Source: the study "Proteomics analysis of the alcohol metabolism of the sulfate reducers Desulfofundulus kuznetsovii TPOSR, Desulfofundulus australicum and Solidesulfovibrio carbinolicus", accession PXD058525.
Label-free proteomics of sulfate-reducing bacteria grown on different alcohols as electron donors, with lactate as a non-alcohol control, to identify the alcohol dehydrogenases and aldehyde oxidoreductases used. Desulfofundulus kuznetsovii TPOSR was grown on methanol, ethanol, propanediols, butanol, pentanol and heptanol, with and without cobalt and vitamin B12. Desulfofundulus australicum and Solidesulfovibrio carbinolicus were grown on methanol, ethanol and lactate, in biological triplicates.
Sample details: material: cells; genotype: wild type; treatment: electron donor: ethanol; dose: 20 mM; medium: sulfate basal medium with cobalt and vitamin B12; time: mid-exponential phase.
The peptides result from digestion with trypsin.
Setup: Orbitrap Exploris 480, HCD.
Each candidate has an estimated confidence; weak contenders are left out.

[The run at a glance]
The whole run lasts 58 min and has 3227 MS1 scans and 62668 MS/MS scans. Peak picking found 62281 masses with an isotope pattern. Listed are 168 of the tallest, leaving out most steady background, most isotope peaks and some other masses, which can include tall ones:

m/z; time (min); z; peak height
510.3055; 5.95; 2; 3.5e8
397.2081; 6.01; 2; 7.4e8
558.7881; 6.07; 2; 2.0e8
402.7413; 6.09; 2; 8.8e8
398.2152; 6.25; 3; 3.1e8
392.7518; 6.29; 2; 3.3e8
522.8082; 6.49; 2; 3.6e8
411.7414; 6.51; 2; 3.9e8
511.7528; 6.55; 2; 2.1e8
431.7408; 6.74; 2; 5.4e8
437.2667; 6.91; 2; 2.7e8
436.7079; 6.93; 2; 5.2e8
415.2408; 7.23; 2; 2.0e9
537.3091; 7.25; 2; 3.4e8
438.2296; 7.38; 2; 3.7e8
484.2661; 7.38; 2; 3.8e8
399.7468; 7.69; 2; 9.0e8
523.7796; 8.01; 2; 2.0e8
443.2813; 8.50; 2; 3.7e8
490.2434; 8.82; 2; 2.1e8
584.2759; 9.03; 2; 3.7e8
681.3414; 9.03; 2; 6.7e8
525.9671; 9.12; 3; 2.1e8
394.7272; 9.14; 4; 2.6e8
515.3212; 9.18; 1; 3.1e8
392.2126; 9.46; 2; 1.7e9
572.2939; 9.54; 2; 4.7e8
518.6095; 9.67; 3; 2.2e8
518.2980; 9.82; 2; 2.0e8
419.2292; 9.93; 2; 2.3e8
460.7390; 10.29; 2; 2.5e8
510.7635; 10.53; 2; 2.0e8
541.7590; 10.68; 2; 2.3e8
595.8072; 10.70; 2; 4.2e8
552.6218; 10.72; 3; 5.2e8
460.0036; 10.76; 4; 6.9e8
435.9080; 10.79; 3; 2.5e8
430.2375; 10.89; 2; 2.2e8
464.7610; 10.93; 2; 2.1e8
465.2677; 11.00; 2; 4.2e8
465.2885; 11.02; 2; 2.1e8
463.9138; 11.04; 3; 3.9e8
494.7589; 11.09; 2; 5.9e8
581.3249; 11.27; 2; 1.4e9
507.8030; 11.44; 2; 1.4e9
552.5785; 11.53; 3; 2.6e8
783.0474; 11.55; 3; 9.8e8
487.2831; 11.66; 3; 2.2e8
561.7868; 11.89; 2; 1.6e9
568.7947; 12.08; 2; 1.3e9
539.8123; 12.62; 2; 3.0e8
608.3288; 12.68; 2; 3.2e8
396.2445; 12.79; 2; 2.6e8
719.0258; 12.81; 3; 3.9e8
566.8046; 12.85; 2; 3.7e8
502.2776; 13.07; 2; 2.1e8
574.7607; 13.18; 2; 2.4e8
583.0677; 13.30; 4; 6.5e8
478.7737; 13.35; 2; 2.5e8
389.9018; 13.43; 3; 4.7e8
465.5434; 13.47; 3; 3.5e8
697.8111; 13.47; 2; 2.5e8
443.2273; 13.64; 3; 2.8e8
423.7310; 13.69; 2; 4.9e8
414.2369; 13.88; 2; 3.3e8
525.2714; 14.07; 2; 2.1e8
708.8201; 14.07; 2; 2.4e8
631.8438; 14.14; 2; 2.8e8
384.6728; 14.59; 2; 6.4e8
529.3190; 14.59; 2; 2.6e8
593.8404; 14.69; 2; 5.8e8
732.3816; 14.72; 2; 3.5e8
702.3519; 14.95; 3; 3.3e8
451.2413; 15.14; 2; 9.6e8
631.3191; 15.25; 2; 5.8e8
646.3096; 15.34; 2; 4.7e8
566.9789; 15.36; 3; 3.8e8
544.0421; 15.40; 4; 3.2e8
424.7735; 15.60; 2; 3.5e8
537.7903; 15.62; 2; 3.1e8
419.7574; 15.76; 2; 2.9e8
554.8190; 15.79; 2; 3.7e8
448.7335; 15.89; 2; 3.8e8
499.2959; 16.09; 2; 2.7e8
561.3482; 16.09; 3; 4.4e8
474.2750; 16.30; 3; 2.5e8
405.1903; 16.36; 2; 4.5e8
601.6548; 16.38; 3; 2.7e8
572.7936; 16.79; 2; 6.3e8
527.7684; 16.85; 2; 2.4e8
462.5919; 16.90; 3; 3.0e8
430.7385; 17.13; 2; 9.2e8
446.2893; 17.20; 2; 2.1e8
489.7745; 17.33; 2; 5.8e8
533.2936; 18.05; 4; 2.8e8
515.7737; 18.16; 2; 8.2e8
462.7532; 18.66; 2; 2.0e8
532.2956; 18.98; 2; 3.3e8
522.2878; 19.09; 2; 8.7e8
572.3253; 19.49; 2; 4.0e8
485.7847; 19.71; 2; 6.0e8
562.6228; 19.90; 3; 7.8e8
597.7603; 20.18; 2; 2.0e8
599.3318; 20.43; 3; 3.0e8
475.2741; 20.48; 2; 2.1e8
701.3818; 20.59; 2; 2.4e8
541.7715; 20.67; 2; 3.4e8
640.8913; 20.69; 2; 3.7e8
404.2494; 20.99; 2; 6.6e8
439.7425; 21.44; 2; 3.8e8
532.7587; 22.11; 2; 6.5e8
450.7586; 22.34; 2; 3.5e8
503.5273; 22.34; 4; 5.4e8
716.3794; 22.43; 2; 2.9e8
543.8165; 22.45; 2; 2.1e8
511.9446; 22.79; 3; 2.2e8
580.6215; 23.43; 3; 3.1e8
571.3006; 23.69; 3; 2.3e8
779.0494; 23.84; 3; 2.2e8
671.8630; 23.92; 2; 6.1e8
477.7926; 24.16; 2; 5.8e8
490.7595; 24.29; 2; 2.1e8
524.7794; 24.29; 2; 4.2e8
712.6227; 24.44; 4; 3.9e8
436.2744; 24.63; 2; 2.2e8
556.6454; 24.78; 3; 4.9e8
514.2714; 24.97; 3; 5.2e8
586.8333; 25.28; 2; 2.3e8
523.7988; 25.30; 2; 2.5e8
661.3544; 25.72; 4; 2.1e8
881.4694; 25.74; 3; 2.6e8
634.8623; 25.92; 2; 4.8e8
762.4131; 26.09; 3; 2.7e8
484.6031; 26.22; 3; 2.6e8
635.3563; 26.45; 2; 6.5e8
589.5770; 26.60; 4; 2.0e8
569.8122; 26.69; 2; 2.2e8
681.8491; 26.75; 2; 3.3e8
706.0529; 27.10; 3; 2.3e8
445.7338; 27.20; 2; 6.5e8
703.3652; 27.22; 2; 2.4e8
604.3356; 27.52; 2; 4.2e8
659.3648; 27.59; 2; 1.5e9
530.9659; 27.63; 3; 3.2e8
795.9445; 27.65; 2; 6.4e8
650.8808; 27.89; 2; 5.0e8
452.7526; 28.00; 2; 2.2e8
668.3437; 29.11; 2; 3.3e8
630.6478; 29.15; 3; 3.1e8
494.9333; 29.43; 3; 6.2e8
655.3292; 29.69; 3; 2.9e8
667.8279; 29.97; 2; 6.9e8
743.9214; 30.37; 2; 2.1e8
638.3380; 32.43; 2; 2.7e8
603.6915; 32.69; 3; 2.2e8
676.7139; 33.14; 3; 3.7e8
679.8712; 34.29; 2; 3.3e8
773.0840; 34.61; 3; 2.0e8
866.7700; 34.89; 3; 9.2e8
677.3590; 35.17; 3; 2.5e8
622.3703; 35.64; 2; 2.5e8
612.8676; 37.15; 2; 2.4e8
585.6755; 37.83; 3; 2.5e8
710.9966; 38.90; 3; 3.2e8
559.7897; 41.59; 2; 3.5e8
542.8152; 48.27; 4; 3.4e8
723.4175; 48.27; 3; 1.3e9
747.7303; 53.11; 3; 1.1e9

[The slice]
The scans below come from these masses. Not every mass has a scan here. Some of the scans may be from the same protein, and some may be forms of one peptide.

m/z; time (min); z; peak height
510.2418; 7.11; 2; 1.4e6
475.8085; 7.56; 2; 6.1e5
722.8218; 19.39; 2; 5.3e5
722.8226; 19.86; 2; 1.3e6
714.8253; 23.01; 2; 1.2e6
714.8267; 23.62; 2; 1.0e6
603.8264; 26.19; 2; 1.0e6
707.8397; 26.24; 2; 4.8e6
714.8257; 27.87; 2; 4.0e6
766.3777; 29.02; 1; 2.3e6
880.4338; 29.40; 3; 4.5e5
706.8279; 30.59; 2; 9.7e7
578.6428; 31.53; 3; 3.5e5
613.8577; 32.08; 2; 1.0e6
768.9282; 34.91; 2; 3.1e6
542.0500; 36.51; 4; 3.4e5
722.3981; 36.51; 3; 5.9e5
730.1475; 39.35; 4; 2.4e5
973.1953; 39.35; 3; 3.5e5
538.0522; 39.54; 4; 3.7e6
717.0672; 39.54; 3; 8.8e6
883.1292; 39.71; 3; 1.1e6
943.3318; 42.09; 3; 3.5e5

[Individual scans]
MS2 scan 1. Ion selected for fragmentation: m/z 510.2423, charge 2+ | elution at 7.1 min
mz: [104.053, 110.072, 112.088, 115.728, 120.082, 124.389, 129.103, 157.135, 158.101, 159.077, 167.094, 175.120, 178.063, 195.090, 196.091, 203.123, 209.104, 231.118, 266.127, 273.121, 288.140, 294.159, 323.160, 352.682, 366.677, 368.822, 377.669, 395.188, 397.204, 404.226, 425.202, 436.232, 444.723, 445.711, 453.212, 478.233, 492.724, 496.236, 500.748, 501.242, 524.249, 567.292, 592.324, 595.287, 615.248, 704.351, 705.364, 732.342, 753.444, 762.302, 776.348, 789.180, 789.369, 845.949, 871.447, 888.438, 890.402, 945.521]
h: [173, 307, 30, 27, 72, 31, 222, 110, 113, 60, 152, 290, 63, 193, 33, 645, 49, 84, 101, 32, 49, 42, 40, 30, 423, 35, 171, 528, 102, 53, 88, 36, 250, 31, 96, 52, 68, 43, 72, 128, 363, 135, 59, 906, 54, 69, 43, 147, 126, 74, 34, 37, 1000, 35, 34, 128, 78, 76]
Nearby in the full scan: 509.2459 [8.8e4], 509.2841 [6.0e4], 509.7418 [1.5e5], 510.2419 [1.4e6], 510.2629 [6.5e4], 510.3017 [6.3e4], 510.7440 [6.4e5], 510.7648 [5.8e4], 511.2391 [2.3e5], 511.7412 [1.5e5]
Explained peaks: imm. M = 104.053 | imm. H = 110.072 | imm. R-NH3 = 112.088 | int(GH-CO) = 167.094 | y1 = 175.120 | int(GH) = 195.090 | int(GH) isotope = 196.091 | a2 = 203.123 | int(HA) = 209.104 | b2 = 231.118 | int(GHA) = 266.127 | y2-NH3 = 273.121 | b3 = 288.140 | int(VGH) = 294.159 | y6++ = 366.677 | y7++ = 395.188 | a4 = 397.204 | b4 = 425.202 | y8++ = 444.723 | y3 = 453.212 | b5 = 496.236 | parent-H2O++ = 501.242 | y4 = 524.249 | y5 = 595.287 | y6 = 732.342 | y7 = 789.369 | y8 = 888.438
Peptide: MVGHAAYDR (0.99)

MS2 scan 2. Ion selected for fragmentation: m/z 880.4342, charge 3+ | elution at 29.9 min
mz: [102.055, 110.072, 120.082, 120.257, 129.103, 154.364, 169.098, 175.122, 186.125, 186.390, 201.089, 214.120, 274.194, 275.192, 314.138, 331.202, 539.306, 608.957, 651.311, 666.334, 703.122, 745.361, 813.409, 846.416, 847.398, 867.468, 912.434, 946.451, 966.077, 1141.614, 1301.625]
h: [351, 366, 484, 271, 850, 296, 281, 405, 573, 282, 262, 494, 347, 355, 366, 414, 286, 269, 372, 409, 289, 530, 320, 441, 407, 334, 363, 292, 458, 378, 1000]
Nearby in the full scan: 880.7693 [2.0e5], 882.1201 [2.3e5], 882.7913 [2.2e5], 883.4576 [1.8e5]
Explained peaks: imm. E = 102.055 | y1-H2O = 129.103 | a2 = 186.125 | b2 = 214.120 | int(PTD) = 314.138 | y3 = 331.202 | y13++ = 651.311 | y7 = 745.361 | y8 = 846.416 | b10 = 867.468 | y13 = 1301.625
Peptide: NVAAGIQAAAEAEAAPTDAATPAMDPSK (0.60)

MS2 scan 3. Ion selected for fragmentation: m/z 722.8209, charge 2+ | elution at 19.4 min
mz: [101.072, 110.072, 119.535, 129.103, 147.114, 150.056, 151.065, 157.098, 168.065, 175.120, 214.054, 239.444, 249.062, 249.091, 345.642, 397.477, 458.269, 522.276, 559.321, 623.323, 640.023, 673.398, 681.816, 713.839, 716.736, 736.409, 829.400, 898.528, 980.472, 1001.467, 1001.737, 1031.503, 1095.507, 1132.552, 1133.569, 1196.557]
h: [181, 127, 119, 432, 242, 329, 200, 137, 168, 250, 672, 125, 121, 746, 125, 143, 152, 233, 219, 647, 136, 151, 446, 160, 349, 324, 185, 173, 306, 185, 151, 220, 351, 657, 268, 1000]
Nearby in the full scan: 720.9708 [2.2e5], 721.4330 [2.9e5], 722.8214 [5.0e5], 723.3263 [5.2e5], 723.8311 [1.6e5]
Explained peaks: y1 = 175.120 | b2 = 249.091 | y4 = 522.276 | y5-CH4SO = 559.321 | y5 = 623.323 | y6 = 736.409 | y8 = 980.472 | y9-CH4SO = 1031.503 | y9 = 1095.507 | y10-CH4SO = 1132.552 | y10 = 1196.557
Peptide: TM[+15.9949]TDDEITSM[+15.9949]LR (0.99)

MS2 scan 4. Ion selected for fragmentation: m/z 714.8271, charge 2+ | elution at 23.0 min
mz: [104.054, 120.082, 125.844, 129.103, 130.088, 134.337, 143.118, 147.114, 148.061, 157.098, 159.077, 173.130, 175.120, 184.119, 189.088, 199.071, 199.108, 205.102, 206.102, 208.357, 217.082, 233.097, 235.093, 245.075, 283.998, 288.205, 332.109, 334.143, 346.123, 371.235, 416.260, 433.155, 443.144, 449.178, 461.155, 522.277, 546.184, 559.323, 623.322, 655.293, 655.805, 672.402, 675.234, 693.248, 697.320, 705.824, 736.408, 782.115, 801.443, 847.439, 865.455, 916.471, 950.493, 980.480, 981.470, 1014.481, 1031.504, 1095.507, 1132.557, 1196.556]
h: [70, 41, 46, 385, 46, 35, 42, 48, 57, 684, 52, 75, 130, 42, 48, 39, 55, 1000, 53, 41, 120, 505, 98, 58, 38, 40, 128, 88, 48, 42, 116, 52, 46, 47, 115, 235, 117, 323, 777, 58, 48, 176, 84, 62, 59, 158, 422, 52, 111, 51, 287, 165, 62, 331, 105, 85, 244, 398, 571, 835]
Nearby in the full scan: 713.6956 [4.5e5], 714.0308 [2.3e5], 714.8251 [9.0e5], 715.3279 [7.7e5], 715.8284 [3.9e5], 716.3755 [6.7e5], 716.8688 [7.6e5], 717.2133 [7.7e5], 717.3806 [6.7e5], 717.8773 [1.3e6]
Against scan 3, the neutral mass is about 15.99 Da lighter. The peaks in common include scan 3's y1, y4, y5, y6, y8, y9 and y10. Moved by the same mass: that scan's b2 to 233.097.
Explained peaks: imm. M = 104.054 | y1 = 175.120 | int(TS) = 189.088 | int(TD-H2O) = 199.071 | a2 = 205.102 | int(TD) = 217.082 | b2 = 233.097 | y2 = 288.205 | int(TDD) = 332.109 | b3 = 334.143 | b4 = 449.178 | int(TDDE) = 461.155 | y4 = 522.277 | b5-H2O = 546.184 | y5-CH4SO = 559.323 | y5 = 623.322 | y11-H2O++ = 655.293 | b6-H2O = 675.234 | b6 = 693.248 | parent-H2O++ = 705.824 | y6 = 736.408 | y7-H2O = 847.439 | y7 = 865.455 | y8 = 980.480 | y9-CH4SO = 1031.504 | y9 = 1095.507 | y10-CH4SO = 1132.557 | y10 = 1196.556
Peptide: TMTDDEITSM[+15.9949]LR (0.99)

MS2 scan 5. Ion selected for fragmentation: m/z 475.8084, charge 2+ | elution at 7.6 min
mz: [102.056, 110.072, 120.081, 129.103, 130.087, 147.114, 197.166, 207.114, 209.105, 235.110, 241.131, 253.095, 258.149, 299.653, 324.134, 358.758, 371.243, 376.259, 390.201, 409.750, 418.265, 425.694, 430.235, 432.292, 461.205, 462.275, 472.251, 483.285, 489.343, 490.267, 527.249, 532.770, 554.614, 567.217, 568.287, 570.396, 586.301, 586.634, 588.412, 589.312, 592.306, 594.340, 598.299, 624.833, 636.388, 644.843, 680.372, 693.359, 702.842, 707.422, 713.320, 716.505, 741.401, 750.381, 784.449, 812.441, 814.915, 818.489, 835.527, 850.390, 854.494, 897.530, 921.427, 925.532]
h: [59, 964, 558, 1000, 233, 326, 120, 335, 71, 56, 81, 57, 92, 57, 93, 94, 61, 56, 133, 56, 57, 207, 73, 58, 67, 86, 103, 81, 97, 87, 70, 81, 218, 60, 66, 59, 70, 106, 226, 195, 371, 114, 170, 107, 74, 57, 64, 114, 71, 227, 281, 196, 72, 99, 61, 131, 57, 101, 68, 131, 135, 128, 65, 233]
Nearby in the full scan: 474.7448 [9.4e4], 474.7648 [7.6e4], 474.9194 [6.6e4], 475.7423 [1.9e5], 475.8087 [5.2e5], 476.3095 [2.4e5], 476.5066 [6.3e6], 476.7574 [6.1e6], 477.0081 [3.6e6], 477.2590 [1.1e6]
Explained peaks: imm. F = 120.081 | y1-H2O = 129.103 | y1-NH3 = 130.087 | y1 = 147.114 | a2 = 207.114 | b2 = 235.110 | y6++ = 358.758 | y3 = 376.259 | y7++ = 432.292 | b4 = 462.275 | y4 = 489.343 | y5-H2O = 570.396 | y5 = 588.412 | y6 = 716.505
Peptide: SFKVITKK (0.50); alternatively SFKVLTKK (0.50)
Mass alone cannot separate the I and L versions.
Further peaks fit a co-eluting peptide: KLTRPPAAFAHDAHNEK/4 at m/z 476.51, with y3 = 390.201 | y5 = 598.299 | b8 = 835.527 | y7 = 850.390 | y8 = 921.427

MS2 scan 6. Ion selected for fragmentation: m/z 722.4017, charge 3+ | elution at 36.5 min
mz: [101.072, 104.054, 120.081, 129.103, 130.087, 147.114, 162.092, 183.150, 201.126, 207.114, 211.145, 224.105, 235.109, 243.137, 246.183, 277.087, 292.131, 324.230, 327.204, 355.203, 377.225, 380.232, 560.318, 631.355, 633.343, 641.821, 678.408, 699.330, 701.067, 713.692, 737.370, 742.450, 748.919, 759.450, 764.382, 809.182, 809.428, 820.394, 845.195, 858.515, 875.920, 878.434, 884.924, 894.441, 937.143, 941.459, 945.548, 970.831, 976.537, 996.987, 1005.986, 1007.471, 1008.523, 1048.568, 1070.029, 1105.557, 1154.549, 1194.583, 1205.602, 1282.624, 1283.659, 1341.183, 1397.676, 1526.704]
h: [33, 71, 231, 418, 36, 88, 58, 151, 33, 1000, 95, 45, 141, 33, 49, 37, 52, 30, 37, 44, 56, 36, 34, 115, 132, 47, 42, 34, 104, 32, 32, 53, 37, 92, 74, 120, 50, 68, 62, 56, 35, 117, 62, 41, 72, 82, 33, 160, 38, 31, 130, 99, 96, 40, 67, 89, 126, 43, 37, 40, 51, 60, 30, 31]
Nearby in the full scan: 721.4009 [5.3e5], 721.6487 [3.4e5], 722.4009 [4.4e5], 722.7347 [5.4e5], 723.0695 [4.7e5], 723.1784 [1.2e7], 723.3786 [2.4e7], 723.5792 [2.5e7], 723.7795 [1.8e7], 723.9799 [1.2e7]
Explained peaks: imm. Q = 101.072 | imm. M = 104.054 | b2 = 277.087 | y7++ = 380.232 | y5 = 560.318 | y6 = 631.355 | y13++ = 678.408 | parent-CH4SO+++ = 701.067 | y14++ = 742.450 | y7 = 759.450 | y8 = 858.515 | b10 = 1194.583
Peptide: M[+15.9949]EEYLKAALEIVKAQASVR (0.90)

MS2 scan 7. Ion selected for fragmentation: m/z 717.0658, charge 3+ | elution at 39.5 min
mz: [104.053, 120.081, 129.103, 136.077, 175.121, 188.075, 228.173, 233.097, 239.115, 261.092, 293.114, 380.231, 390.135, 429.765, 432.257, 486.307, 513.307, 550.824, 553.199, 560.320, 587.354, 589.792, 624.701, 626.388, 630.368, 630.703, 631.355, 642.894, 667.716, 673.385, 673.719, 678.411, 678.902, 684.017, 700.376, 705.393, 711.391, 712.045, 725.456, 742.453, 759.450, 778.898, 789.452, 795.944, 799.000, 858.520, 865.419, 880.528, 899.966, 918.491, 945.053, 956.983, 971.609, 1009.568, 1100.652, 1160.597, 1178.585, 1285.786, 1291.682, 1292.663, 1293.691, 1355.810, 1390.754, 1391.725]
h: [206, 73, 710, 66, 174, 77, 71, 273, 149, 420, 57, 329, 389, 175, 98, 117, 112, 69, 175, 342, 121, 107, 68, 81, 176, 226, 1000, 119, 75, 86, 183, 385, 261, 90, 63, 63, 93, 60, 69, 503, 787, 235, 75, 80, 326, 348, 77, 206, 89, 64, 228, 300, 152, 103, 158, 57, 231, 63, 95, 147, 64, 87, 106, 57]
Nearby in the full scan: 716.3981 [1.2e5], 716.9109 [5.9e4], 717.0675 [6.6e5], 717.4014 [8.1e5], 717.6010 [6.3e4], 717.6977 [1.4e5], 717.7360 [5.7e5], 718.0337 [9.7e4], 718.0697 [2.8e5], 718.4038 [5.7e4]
Relative to scan 6, this peptide measures about 16.01 Da lighter. Recurring here: scan 6's y5, y6, y7, y7++, y8, y13++ and y14++. Shifted by that mass: that scan's b10 to 1178.585.
Explained peaks: imm. M = 104.053 | imm. Y = 136.077 | y1 = 175.121 | int(VK) = 228.173 | a2 = 233.097 | b2 = 261.092 | int(EY) = 293.114 | y7++ = 380.231 | b3 = 390.135 | y8++ = 429.765 | y4 = 432.257 | y9++ = 486.307 | y10++ = 550.824 | b4 = 553.199 | y5 = 560.320 | y16+++ = 587.354 | b10++ = 589.792 | y17+++ = 630.368 | y17+++ isotope = 630.703 | y6 = 631.355 | y12++ = 642.894 | y18+++ = 673.385 | y18+++ isotope = 673.719 | y13++ = 678.411 | parent-NH3+++ = 711.391 | y14++ = 742.453 | y7 = 759.450 | y15++ = 799.000 | y8 = 858.520 | b7 = 865.419 | y16++ = 880.528 | y17++ = 945.053 | y9 = 971.609 | y18++ = 1009.568 | y10 = 1100.652 | b10 = 1178.585 | b11 = 1291.682 | y13 = 1355.810 | b12 = 1390.754
Peptide: MEEYLKAALEIVKAQASVR (0.99)

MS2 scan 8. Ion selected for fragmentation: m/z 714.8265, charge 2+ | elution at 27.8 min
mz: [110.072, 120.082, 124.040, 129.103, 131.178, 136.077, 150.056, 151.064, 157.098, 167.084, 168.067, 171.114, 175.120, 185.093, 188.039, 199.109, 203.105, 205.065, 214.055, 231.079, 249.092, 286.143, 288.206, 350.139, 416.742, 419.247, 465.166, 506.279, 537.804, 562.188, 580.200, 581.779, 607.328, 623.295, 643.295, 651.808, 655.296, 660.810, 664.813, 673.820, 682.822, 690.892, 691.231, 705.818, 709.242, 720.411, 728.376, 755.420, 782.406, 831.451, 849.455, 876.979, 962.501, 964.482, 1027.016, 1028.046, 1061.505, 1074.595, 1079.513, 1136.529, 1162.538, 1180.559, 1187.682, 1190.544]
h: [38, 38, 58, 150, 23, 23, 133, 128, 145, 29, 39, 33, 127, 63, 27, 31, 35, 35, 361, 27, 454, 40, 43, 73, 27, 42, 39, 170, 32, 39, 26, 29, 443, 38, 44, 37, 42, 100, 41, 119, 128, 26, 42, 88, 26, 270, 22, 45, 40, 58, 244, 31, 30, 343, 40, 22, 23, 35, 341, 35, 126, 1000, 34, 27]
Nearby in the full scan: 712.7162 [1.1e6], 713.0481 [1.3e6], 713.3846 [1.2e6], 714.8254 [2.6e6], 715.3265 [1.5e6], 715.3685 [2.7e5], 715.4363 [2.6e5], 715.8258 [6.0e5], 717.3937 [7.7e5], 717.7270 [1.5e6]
Relative to scan 3, this peptide measures about 15.99 Da lighter. Shared peaks include that scan's b2 and y1. Moved by the same mass: that scan's y4 to 506.279, y5 to 607.328, y6 to 720.411, y8 to 964.482, y9 to 1079.513.
Explained peaks: y1 = 175.120 | b2-CH4SO = 185.093 | b2-H2O = 231.079 | b2 = 249.092 | b3-CH4SO = 286.143 | y2 = 288.206 | b3 = 350.139 | y3 = 419.247 | b4 = 465.166 | y4 = 506.279 | b5-H2O = 562.188 | b5 = 580.200 | y10-H2O++ = 581.779 | y5 = 607.328 | y11-H2O++ = 655.296 | parent-CH4SO++ = 682.822 | b6-H2O = 691.231 | parent-H2O++ = 705.818 | b6 = 709.242 | y6 = 720.411 | y7-H2O = 831.451 | y7 = 849.455 | y8 = 964.482 | y9-H2O = 1061.505 | y9 = 1079.513 | y10-H2O = 1162.538 | y10 = 1180.559
Peptide: TM[+15.9949]TDDEITSMLR (0.99)

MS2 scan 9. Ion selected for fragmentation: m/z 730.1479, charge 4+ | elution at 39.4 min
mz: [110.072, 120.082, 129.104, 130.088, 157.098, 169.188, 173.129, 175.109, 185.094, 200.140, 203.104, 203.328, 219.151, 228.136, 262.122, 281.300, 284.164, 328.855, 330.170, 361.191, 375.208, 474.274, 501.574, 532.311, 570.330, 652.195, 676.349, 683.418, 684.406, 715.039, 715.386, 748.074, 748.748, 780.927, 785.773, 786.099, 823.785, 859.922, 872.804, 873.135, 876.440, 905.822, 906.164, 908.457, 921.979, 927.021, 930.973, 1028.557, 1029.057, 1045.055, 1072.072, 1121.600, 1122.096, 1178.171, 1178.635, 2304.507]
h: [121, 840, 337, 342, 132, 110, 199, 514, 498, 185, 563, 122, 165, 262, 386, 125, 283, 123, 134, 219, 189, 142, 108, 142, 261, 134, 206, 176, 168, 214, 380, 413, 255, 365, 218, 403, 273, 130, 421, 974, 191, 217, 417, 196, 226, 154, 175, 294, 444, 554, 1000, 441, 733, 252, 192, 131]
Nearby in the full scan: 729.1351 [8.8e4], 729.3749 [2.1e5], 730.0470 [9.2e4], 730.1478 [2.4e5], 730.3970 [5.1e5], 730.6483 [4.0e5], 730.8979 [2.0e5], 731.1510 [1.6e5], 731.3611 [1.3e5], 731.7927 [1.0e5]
Explained peaks: imm. F = 120.082 | y1-H2O = 129.104 | y1-NH3 = 130.088 | a2 = 175.109 | b2-H2O = 185.094 | int(NL-CO) = 200.140 | b2 = 203.104 | int(NL) = 228.136 | int(FN) = 262.122 | b3-H2O = 284.164 | int(VFN) = 361.191 | int(FNL) = 375.208 | int(VFNL) = 474.274 | y5 = 532.311 | y19+++ = 715.039 | y20+++ = 748.074 | y14++ = 780.927 | y21+++ = 785.773 | y22+++ = 823.785 | y23+++ = 872.804 | y23+++ isotope = 873.135 | y24+++ = 905.822 | y24+++ isotope = 906.164 | y18++ = 1028.557 | y18++ isotope = 1029.057 | y19++ = 1072.072 | y20++ = 1121.600 | y20++ isotope = 1122.096
Peptide: TTVFNLVSGFYKPTRGEIIFDGQSIK (0.90)

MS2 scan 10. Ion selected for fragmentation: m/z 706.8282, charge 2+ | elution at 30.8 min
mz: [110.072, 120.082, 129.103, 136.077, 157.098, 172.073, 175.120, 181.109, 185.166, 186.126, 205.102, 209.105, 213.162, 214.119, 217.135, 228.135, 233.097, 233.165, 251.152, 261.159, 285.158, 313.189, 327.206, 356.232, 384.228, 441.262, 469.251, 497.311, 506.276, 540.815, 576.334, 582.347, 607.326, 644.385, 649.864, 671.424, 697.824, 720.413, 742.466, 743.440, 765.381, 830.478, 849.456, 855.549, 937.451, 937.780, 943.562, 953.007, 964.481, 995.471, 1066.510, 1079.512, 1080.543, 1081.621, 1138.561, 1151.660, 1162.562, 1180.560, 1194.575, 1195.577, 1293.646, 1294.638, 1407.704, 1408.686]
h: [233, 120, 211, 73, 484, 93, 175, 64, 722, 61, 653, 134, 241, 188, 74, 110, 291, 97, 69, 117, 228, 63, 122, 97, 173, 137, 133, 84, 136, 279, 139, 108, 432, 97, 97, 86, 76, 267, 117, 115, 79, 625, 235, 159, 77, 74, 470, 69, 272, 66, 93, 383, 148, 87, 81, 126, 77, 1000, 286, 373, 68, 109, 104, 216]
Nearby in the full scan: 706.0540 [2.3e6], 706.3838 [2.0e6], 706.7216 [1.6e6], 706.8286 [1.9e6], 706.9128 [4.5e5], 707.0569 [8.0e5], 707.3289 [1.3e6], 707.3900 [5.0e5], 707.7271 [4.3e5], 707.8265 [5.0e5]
Against scan 8, the neutral mass is about 16.00 Da lighter. Recurring here: that scan's y1, y4, y5, y6, y7, y8, y9 and y10. Shifted by that mass: that scan's b2 to 233.097.
Explained peaks: y1 = 175.120 | a2 = 205.102 | b2 = 233.097 | y4 = 506.276 | y5 = 607.326 | parent-H2O++ = 697.824 | y6 = 720.413 | y7 = 849.456 | y8 = 964.481 | y9 = 1079.512 | y10 = 1180.560
Peptide: TMTDDEITSMLR (0.99)
Further peaks fit a co-eluting peptide: IVGGVAVINVGAATETEMKEK/3 at m/z 706.05, with b2 = 213.162 | b4 = 327.206 | b6 = 497.311 | y6 = 765.381 | y8 = 995.471 | y9 = 1066.510 | y11 = 1194.575 | y12 = 1293.646

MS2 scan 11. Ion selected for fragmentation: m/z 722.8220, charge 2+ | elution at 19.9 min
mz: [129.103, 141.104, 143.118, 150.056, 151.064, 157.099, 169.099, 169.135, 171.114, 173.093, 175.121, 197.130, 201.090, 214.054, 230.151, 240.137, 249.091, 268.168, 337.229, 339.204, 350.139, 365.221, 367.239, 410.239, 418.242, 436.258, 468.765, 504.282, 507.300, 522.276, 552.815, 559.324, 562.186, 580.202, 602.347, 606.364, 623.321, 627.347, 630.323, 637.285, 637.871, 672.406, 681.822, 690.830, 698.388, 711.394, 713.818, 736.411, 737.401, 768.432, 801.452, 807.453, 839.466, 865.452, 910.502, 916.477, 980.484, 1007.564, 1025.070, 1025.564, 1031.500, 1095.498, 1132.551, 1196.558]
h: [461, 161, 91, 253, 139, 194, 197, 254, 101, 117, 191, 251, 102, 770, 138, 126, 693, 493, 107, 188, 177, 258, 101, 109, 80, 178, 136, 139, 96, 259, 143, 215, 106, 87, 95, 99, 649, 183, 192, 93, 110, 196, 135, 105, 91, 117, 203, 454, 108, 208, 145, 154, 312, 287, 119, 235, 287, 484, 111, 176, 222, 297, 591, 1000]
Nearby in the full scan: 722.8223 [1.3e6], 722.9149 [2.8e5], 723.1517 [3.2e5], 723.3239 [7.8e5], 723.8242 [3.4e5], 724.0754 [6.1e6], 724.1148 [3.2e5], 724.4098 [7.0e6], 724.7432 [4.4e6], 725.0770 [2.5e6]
The same precursor as scan 3 and at about the same time. The peaks in common include that scan's b2, y1, y4, y5, y6, y8, y9 and y10.
Explained peaks: y1 = 175.121 | b2 = 249.091 | b3 = 350.139 | y4 = 522.276 | y5-CH4SO = 559.324 | b5-H2O = 562.186 | b5 = 580.202 | y5 = 623.321 | y6-CH4SO = 672.406 | parent-CH4SO++ = 690.830 | parent-H2O++ = 713.818 | y6 = 736.411 | y7-CH4SO = 801.452 | y7 = 865.452 | y8-CH4SO = 916.477 | y8 = 980.484 | y9 = 1095.498 | y10 = 1196.558
Peptide: TM[+15.9949]TDDEITSM[+15.9949]LR (0.99)

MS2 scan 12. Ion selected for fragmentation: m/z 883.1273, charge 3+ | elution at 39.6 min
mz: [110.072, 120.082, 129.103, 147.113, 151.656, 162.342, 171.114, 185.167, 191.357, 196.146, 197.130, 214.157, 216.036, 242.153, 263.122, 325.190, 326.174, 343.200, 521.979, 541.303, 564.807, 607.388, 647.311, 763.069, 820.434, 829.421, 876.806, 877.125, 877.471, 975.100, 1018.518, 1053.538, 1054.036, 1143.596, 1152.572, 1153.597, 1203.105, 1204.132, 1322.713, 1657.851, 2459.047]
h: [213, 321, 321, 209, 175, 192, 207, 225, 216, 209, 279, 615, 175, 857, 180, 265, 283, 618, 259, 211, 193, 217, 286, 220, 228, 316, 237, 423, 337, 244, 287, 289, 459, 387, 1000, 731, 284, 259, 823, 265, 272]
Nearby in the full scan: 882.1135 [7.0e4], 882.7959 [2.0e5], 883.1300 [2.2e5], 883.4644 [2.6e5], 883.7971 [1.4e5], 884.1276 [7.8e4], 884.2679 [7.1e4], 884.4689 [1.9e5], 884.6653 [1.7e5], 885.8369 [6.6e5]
Explained peaks: imm. H = 110.072 | imm. F = 120.082 | y1-H2O = 129.103 | y1 = 147.113 | y3++ = 197.130 | a2 = 214.157 | b2 = 242.153 | b3-H2O = 325.190 | b3-NH3 = 326.174 | b3 = 343.200 | b5 = 541.303 | y5 = 607.388 | int(PTATFE) = 647.311 | y15-H2O++ = 820.434 | y15++ = 829.421 | parent-NH3+++ = 877.125 | y19++ = 1053.538 | y19++ isotope = 1054.036 | y21-H2O++ = 1143.596 | y21++ = 1152.572 | y22++ = 1203.105 | y12 = 1322.713 | y15 = 1657.851
Peptide: QLTPTATFEPHTPEAFEAALTFVK isolated at M+1 (0.90)

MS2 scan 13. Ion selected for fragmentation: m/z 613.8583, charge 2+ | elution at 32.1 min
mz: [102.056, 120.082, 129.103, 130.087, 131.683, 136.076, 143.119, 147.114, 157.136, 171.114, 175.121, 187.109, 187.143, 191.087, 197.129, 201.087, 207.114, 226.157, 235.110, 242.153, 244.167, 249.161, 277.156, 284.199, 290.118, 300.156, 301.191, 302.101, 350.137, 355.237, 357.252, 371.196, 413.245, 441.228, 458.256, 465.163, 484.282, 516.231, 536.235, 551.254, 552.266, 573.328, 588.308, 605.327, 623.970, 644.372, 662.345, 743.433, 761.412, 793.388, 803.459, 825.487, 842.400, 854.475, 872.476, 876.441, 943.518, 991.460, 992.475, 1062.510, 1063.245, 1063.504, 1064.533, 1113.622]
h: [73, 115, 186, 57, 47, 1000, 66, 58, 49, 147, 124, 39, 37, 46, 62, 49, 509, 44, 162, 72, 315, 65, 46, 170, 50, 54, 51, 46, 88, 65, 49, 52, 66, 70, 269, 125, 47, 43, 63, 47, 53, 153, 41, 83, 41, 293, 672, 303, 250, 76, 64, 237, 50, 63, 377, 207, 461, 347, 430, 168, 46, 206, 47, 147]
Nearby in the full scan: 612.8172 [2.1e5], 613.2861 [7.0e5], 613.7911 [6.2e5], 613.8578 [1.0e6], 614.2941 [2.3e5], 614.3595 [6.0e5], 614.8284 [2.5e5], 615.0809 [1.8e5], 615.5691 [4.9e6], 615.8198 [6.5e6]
Explained peaks: imm. E = 102.056 | y1-H2O = 129.103 | y1-NH3 = 130.087 | a2 = 143.119 | y1 = 147.114 | b2 = 171.114 | y2-H2O = 226.157 | int(GLA) = 242.153 | y2 = 244.167 | b3 = 284.199 | int(AEV) = 300.156 | b4 = 355.237 | y3 = 357.252 | int(GLAE) = 371.196 | int(LAEV) = 413.245 | b5 = 484.282 | y5 = 573.328 | y6 = 644.372 | y7 = 743.433 | y8-H2O = 854.475 | y8 = 872.476 | y9 = 943.518 | y11 = 1113.622
Peptide: LGLAEVASELPK (0.99)
Further peaks fit a co-eluting peptide: YADDVGFPWR/2 at m/z 613.29, with y1 = 175.121 | b2 = 235.110 | b3 = 350.137 | y3 = 458.256 | b4 = 465.163 | y4 = 605.327 | y5 = 662.345 | y6 = 761.412 | y7 = 876.441 | y9 = 1062.510

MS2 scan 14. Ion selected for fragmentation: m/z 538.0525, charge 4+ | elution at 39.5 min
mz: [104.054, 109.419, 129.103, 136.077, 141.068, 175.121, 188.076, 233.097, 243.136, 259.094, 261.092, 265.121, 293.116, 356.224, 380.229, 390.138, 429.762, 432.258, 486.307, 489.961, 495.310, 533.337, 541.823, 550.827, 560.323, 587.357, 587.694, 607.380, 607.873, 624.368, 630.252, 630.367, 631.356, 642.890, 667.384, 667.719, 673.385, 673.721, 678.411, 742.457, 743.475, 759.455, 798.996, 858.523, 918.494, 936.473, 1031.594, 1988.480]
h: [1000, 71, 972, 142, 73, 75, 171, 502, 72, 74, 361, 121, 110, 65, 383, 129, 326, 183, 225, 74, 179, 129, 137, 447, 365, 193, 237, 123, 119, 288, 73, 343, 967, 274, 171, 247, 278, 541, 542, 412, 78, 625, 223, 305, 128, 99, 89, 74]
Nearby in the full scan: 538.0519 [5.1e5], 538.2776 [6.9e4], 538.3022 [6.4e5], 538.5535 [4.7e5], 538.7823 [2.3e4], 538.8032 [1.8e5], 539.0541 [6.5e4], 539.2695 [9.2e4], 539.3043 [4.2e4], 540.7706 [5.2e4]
Same neutral mass as scan 7, in a different charge state and at about the same time. Shared peaks include that scan's y10++, y12++, y13++, y14++, y15++, y16+++, y17+++ and y18+++.
Explained peaks: imm. M = 104.054 | imm. Y = 136.077 | y1 = 175.121 | a2 = 233.097 | int(LE) = 243.136 | int(EE) = 259.094 | b2 = 261.092 | int(EY-CO) = 265.121 | int(EY) = 293.116 | y7++ = 380.229 | b3 = 390.138 | y8++ = 429.762 | y4 = 432.258 | y9++ = 486.307 | y14+++ = 495.310 | y10-H2O++ = 541.823 | y10++ = 550.827 | y5 = 560.323 | y16+++ = 587.357 | y16+++ isotope = 587.694 | y11++ = 607.380 | y17+++ = 630.367 | y6 = 631.356 | y12++ = 642.890 | y18+++ = 673.385 | y18+++ isotope = 673.721 | y13++ = 678.411 | y14++ = 742.457 | y7 = 759.455 | y15++ = 798.996 | y8 = 858.523 | b8 = 936.473
Peptide: MEEYLKAALEIVKAQASVR (0.99)

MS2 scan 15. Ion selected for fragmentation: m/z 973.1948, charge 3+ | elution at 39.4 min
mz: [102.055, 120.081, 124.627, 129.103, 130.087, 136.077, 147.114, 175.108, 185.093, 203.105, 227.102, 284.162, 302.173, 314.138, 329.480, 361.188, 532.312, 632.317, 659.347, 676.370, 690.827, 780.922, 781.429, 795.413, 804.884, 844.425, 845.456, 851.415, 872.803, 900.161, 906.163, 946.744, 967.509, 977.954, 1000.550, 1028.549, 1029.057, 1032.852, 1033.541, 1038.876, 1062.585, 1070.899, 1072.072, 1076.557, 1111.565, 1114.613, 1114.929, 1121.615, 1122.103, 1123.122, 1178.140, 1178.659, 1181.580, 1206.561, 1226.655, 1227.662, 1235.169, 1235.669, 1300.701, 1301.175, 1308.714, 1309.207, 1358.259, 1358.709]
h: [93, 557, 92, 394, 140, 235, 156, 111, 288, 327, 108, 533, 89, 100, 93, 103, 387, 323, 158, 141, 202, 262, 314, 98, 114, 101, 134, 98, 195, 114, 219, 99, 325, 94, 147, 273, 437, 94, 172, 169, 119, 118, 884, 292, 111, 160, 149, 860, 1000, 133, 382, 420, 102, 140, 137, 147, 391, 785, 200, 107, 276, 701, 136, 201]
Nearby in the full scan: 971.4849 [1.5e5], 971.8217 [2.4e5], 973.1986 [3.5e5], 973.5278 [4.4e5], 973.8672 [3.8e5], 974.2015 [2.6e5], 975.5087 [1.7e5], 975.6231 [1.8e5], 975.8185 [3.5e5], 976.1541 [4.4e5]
Same neutral mass as scan 9, in a different charge state and at about the same time. The peaks in common include scan 9's b2, y5, y14++, y18++, y19++, y20++ and y23+++.
Explained peaks: imm. E = 102.055 | imm. F = 120.081 | y1-H2O = 129.103 | y1-NH3 = 130.087 | imm. Y = 136.077 | y1 = 147.114 | a2 = 175.108 | b2-H2O = 185.093 | b2 = 203.105 | b3-H2O = 284.162 | b3 = 302.173 | int(VFN) = 361.188 | y5 = 532.312 | b6-NH3 = 659.347 | b6 = 676.370 | y14++ = 780.922 | y14++ isotope = 781.429 | b8-NH3 = 845.456 | y23+++ = 872.803 | parent-NH3+++ = 967.509 | y18++ = 1028.549 | y18++ isotope = 1029.057 | b19++ = 1062.585 | y19++ = 1072.072 | y20++ = 1121.615 | y21++ = 1178.140 | y22-NH3++ = 1226.655 | y22++ = 1235.169 | y22++ isotope = 1235.669 | y23++ = 1308.714 | y23++ isotope = 1309.207
Peptide: TTVFNLVSGFYKPTRGEIIFDGQSIK (0.90)

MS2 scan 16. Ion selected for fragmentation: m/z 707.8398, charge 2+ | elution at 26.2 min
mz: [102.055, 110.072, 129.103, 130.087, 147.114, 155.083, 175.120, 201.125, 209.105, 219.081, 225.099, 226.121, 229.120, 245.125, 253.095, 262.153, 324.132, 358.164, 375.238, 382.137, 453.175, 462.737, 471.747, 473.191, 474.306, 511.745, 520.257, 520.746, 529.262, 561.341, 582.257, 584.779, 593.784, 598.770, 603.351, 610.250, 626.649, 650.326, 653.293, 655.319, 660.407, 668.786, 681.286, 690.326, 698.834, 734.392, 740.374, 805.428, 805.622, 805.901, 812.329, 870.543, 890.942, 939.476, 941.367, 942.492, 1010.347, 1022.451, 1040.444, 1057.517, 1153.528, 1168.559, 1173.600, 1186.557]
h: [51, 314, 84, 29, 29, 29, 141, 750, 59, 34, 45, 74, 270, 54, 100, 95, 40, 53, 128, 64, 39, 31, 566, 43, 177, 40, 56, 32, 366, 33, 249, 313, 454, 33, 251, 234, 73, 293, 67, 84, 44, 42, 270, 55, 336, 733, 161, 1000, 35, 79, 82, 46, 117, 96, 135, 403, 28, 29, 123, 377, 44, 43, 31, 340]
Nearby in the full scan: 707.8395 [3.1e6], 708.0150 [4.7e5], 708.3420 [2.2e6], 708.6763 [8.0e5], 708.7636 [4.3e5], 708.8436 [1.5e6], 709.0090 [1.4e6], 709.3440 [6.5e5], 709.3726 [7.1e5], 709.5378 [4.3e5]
Explained peaks: imm. E = 102.055 | imm. H = 110.072 | y1 = 175.120 | a2 = 201.125 | int(HA) = 209.105 | int(DH-CO) = 225.099 | b2 = 229.120 | y2-NH3 = 245.125 | int(DH) = 253.095 | y2 = 262.153 | int(DHA) = 324.132 | b3 = 358.164 | y3 = 375.238 | int(EDH) = 382.137 | int(EDHA) = 453.175 | y8++ = 471.747 | b4 = 473.191 | y4 = 474.306 | y9-H2O++ = 520.257 | y9-NH3++ = 520.746 | y9++ = 529.262 | a5 = 582.257 | y10-H2O++ = 584.779 | y10++ = 593.784 | y5 = 603.351 | b5 = 610.250 | y11++ = 650.326 | a6 = 653.293 | b6 = 681.286 | parent-H2O++ = 698.834 | y6 = 734.392 | y7 = 805.428 | b7 = 812.329 | b8 = 941.367 | y8 = 942.492 | b9 = 1040.444 | y9 = 1057.517 | b10 = 1153.528 | y10-H2O = 1168.559 | y10 = 1186.557
Peptide: DIEDHAMEVLSR (0.99)

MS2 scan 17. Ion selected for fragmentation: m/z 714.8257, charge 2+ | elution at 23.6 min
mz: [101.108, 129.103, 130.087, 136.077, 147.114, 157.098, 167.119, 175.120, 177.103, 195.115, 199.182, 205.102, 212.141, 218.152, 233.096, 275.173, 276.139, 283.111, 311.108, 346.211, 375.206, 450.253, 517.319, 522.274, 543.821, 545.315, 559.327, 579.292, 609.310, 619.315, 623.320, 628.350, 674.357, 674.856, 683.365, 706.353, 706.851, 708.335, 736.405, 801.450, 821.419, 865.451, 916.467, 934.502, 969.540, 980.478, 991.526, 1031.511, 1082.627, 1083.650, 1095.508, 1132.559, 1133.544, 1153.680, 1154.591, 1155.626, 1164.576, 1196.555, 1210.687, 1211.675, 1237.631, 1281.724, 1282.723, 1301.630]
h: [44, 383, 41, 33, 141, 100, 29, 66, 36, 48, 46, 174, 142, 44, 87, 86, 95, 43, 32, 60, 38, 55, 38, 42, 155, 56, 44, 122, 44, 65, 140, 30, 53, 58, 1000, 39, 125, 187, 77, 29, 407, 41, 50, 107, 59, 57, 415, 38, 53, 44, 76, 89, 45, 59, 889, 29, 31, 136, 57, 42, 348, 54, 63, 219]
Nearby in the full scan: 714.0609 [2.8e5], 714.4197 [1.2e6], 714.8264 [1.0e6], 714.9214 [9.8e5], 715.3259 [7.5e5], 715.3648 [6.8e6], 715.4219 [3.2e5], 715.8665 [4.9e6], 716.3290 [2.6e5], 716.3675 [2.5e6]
Same precursor as scan 4. The peaks in common include that scan's y1, y4, y5, y6, y7, y8, y9 and y10.
Explained peaks: y1 = 175.120 | a2 = 205.102 | b2 = 233.096 | y4 = 522.274 | y5-CH4SO = 559.327 | y5 = 623.320 | y6 = 736.405 | y7-CH4SO = 801.450 | y7 = 865.451 | y8 = 980.478 | y9-CH4SO = 1031.511 | y9 = 1095.508 | y10-CH4SO = 1132.559 | y10 = 1196.555
Peptide: TMTDDEITSM[+15.9949]LR (0.90)
Further peaks fit a co-eluting peptide: KM[+15.9949]YGILEEQFR/2 at m/z 715.37, with b2 = 276.139 | y4 = 579.292 | b5 = 609.310 | y5 = 708.335 | y6 = 821.419 | y7 = 934.502 | y8 = 991.526 | y9 = 1154.591 | y10 = 1301.630

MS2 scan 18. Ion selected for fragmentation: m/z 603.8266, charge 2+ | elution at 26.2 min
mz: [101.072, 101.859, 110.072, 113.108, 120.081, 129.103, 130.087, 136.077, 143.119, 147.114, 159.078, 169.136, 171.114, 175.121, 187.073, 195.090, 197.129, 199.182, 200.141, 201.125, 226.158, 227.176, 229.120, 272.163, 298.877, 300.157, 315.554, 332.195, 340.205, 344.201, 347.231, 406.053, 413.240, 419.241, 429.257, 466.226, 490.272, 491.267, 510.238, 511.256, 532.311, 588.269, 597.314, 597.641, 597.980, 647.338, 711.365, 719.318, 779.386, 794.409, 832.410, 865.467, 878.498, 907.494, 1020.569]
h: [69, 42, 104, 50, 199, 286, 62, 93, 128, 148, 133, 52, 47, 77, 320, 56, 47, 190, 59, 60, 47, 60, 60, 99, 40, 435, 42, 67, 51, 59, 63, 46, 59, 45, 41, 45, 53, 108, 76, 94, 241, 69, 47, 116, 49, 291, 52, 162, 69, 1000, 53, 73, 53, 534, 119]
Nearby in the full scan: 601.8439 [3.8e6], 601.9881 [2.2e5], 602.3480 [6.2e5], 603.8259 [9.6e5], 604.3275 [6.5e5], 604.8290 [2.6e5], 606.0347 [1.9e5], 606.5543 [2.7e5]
Explained peaks: imm. Q = 101.072 | imm. F = 120.081 | y1-H2O = 129.103 | y1-NH3 = 130.087 | y1 = 147.114 | a2 = 159.078 | b2 = 187.073 | int(II-CO) = 199.182 | int(SI) = 201.125 | int(II) = 227.176 | a3 = 272.163 | b3 = 300.157 | y3 = 347.231 | b4 = 413.240 | y5 = 532.311 | y6 = 647.338 | y7 = 794.409 | y8 = 907.494 | y9 = 1020.569
Peptide: GEIIFDGQSIK (0.99)

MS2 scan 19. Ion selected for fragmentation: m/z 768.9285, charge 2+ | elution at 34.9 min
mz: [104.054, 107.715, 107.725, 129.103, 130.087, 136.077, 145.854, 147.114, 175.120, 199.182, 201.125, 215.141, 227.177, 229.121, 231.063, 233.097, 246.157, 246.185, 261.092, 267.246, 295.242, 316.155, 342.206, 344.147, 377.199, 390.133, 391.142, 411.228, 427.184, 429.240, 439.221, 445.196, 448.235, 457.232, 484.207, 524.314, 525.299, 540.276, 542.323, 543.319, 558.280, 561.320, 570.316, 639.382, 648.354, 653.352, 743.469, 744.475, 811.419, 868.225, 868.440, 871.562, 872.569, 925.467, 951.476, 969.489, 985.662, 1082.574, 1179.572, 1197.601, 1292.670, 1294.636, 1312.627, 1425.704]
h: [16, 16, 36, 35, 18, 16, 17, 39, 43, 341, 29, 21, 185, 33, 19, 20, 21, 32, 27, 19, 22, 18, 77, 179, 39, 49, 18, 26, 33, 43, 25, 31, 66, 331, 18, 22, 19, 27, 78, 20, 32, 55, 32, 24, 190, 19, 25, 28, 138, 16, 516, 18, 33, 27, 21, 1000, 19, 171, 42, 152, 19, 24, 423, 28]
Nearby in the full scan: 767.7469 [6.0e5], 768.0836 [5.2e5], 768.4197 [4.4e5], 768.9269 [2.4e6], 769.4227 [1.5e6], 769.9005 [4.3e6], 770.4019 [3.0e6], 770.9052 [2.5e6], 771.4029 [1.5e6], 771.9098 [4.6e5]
Against scan 7, the neutral mass is about 612.33 Da lighter. Recurring here: scan 7's b2 and b3. Shifted by that mass: that scan's y7 to 147.114 (y1 here), y8 to 246.185 (y2 here), y13 to 743.469 (y7 here).
Explained peaks: imm. M = 104.054 | y1-H2O = 129.103 | y1-NH3 = 130.087 | imm. Y = 136.077 | y1 = 147.114 | a2 = 233.097 | y2 = 246.185 | b2 = 261.092 | b3 = 390.133 | y7 = 743.469 | y8 = 871.562
Peptide: MEEYLKAALEIVK (0.90)

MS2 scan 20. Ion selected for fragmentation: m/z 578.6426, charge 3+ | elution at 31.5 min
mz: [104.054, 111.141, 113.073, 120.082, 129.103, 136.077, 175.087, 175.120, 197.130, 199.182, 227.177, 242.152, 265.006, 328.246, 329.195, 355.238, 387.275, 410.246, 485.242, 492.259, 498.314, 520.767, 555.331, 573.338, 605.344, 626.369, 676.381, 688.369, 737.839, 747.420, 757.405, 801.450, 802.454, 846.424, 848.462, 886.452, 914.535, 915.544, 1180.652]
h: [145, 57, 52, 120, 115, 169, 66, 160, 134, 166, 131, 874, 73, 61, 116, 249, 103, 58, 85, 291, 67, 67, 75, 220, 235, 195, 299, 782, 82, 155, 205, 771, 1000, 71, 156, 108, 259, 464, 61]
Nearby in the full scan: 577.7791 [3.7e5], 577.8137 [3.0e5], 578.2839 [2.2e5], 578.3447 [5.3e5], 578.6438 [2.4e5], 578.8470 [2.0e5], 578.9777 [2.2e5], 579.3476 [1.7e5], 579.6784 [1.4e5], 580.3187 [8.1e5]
Explained peaks: imm. M = 104.054 | imm. Y = 136.077 | y1 = 175.120 | y3 = 329.195 | b9-H2O++ = 485.242 | y4 = 492.259 | b10-H2O++ = 520.767 | b5 = 555.331 | y5 = 605.344 | b6 = 626.369 | y6 = 676.381 | y7 = 747.420 | b7 = 757.405 | y8 = 848.462 | b8 = 886.452
Peptide: DRLLGAMETAAIYGPR (0.99)
Further peaks fit a co-eluting peptide: GALLIDADLVR/2 at m/z 578.34, with b3 = 242.152 | b4 = 355.238 | y3 = 387.275 | y5 = 573.338 | y6 = 688.369 | y7 = 801.450 | y8 = 914.535

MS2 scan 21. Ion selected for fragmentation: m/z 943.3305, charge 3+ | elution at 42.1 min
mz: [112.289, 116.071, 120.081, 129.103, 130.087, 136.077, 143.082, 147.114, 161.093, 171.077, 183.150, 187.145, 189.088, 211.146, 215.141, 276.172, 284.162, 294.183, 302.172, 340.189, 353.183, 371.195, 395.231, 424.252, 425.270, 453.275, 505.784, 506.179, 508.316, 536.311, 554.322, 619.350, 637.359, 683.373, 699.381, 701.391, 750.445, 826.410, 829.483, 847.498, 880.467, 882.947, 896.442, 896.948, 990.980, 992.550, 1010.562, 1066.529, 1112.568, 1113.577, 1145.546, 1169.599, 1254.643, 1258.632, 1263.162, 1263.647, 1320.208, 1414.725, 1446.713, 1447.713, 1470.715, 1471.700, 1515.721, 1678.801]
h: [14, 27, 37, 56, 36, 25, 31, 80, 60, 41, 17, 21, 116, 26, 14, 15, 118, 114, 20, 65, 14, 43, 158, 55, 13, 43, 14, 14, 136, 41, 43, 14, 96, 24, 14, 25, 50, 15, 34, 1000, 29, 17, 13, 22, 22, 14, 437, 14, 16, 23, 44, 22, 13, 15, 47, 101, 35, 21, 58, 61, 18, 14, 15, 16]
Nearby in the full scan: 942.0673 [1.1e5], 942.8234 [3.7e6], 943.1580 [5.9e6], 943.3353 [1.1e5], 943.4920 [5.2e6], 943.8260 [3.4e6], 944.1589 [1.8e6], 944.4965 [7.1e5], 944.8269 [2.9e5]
Explained peaks: nothing assigned
Peptide: unidentified

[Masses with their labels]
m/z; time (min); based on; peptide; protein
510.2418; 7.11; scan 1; MVGHAAYDR; Sugar phosphate isomerase/epimerase (A0A4P6HT77)
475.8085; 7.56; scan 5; SFKVITKK (I or L uncertain); Transcriptional regulator (A0A4P6HN57)
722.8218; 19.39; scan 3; TM[+15.9949]TDDEITSM[+15.9949]LR; Transcriptional regulator (A0A4P6HN57)
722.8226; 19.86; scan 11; TM[+15.9949]TDDEITSM[+15.9949]LR; Transcriptional regulator (A0A4P6HN57)
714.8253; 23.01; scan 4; TMTDDEITSM[+15.9949]LR; Transcriptional regulator (A0A4P6HN57)
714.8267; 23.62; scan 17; TMTDDEITSM[+15.9949]LR; Transcriptional regulator (A0A4P6HN57)
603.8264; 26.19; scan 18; GEIIFDGQSIK; livG
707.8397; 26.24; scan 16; DIEDHAMEVLSR; livG
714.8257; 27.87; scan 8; TM[+15.9949]TDDEITSMLR; Transcriptional regulator (A0A4P6HN57)
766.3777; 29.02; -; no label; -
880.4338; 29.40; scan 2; NVAAGIQAAAEAEAAPTDAATPAMDPSK (uncertain); Transcriptional regulator (A0A4P6HN57), if the peptide is right
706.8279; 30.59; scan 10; TMTDDEITSMLR; Transcriptional regulator (A0A4P6HN57)
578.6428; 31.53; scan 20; DRLLGAMETAAIYGPR; Sugar phosphate isomerase/epimerase (A0A4P6HT77)
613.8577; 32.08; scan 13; LGLAEVASELPK; livG
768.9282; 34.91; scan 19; MEEYLKAALEIVK; Transcriptional regulator (A0A4P6HN57)
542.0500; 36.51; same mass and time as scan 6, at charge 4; M[+15.9949]EEYLKAALEIVKAQASVR; Transcriptional regulator (A0A4P6HN57)
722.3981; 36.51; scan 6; M[+15.9949]EEYLKAALEIVKAQASVR; Transcriptional regulator (A0A4P6HN57)
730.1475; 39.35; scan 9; TTVFNLVSGFYKPTRGEIIFDGQSIK; livG
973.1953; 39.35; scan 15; TTVFNLVSGFYKPTRGEIIFDGQSIK; livG
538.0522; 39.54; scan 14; MEEYLKAALEIVKAQASVR; Transcriptional regulator (A0A4P6HN57)
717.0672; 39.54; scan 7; MEEYLKAALEIVKAQASVR; Transcriptional regulator (A0A4P6HN57)
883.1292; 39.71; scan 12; QLTPTATFEPHTPEAFEAALTFVK isolated at M+1; Sugar phosphate isomerase/epimerase (A0A4P6HT77)
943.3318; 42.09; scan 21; no label; -

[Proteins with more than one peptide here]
- Scans 1, 12 and 20: 3 peptides of Sugar phosphate isomerase/epimerase (C3Y92_19910, A0A4P6HT77, Solidesulfovibrio carbinolicus). These scans cover residues 85-100, 102-110 and 241-264 of its 272 residues.
- Scans 3, 4, 5, 6, 7, 8, 10, 11, 14, 17 and 19: 4 peptides of Transcriptional regulator (C3Y92_16145, A0A4P6HN57, Solidesulfovibrio carbinolicus). These scans cover residues 1-31 and 74-81 of its 132 residues. Scan 2 may belong here too.
- Scans 9, 13, 15, 16 and 18: 4 peptides of High-affinity branched-chain amino acid ABC transporter ATP-binding protein LivG (livG, A0A4P6HN27, Solidesulfovibrio carbinolicus). These scans cover residues 43-68 and 127-150 of its 255 residues.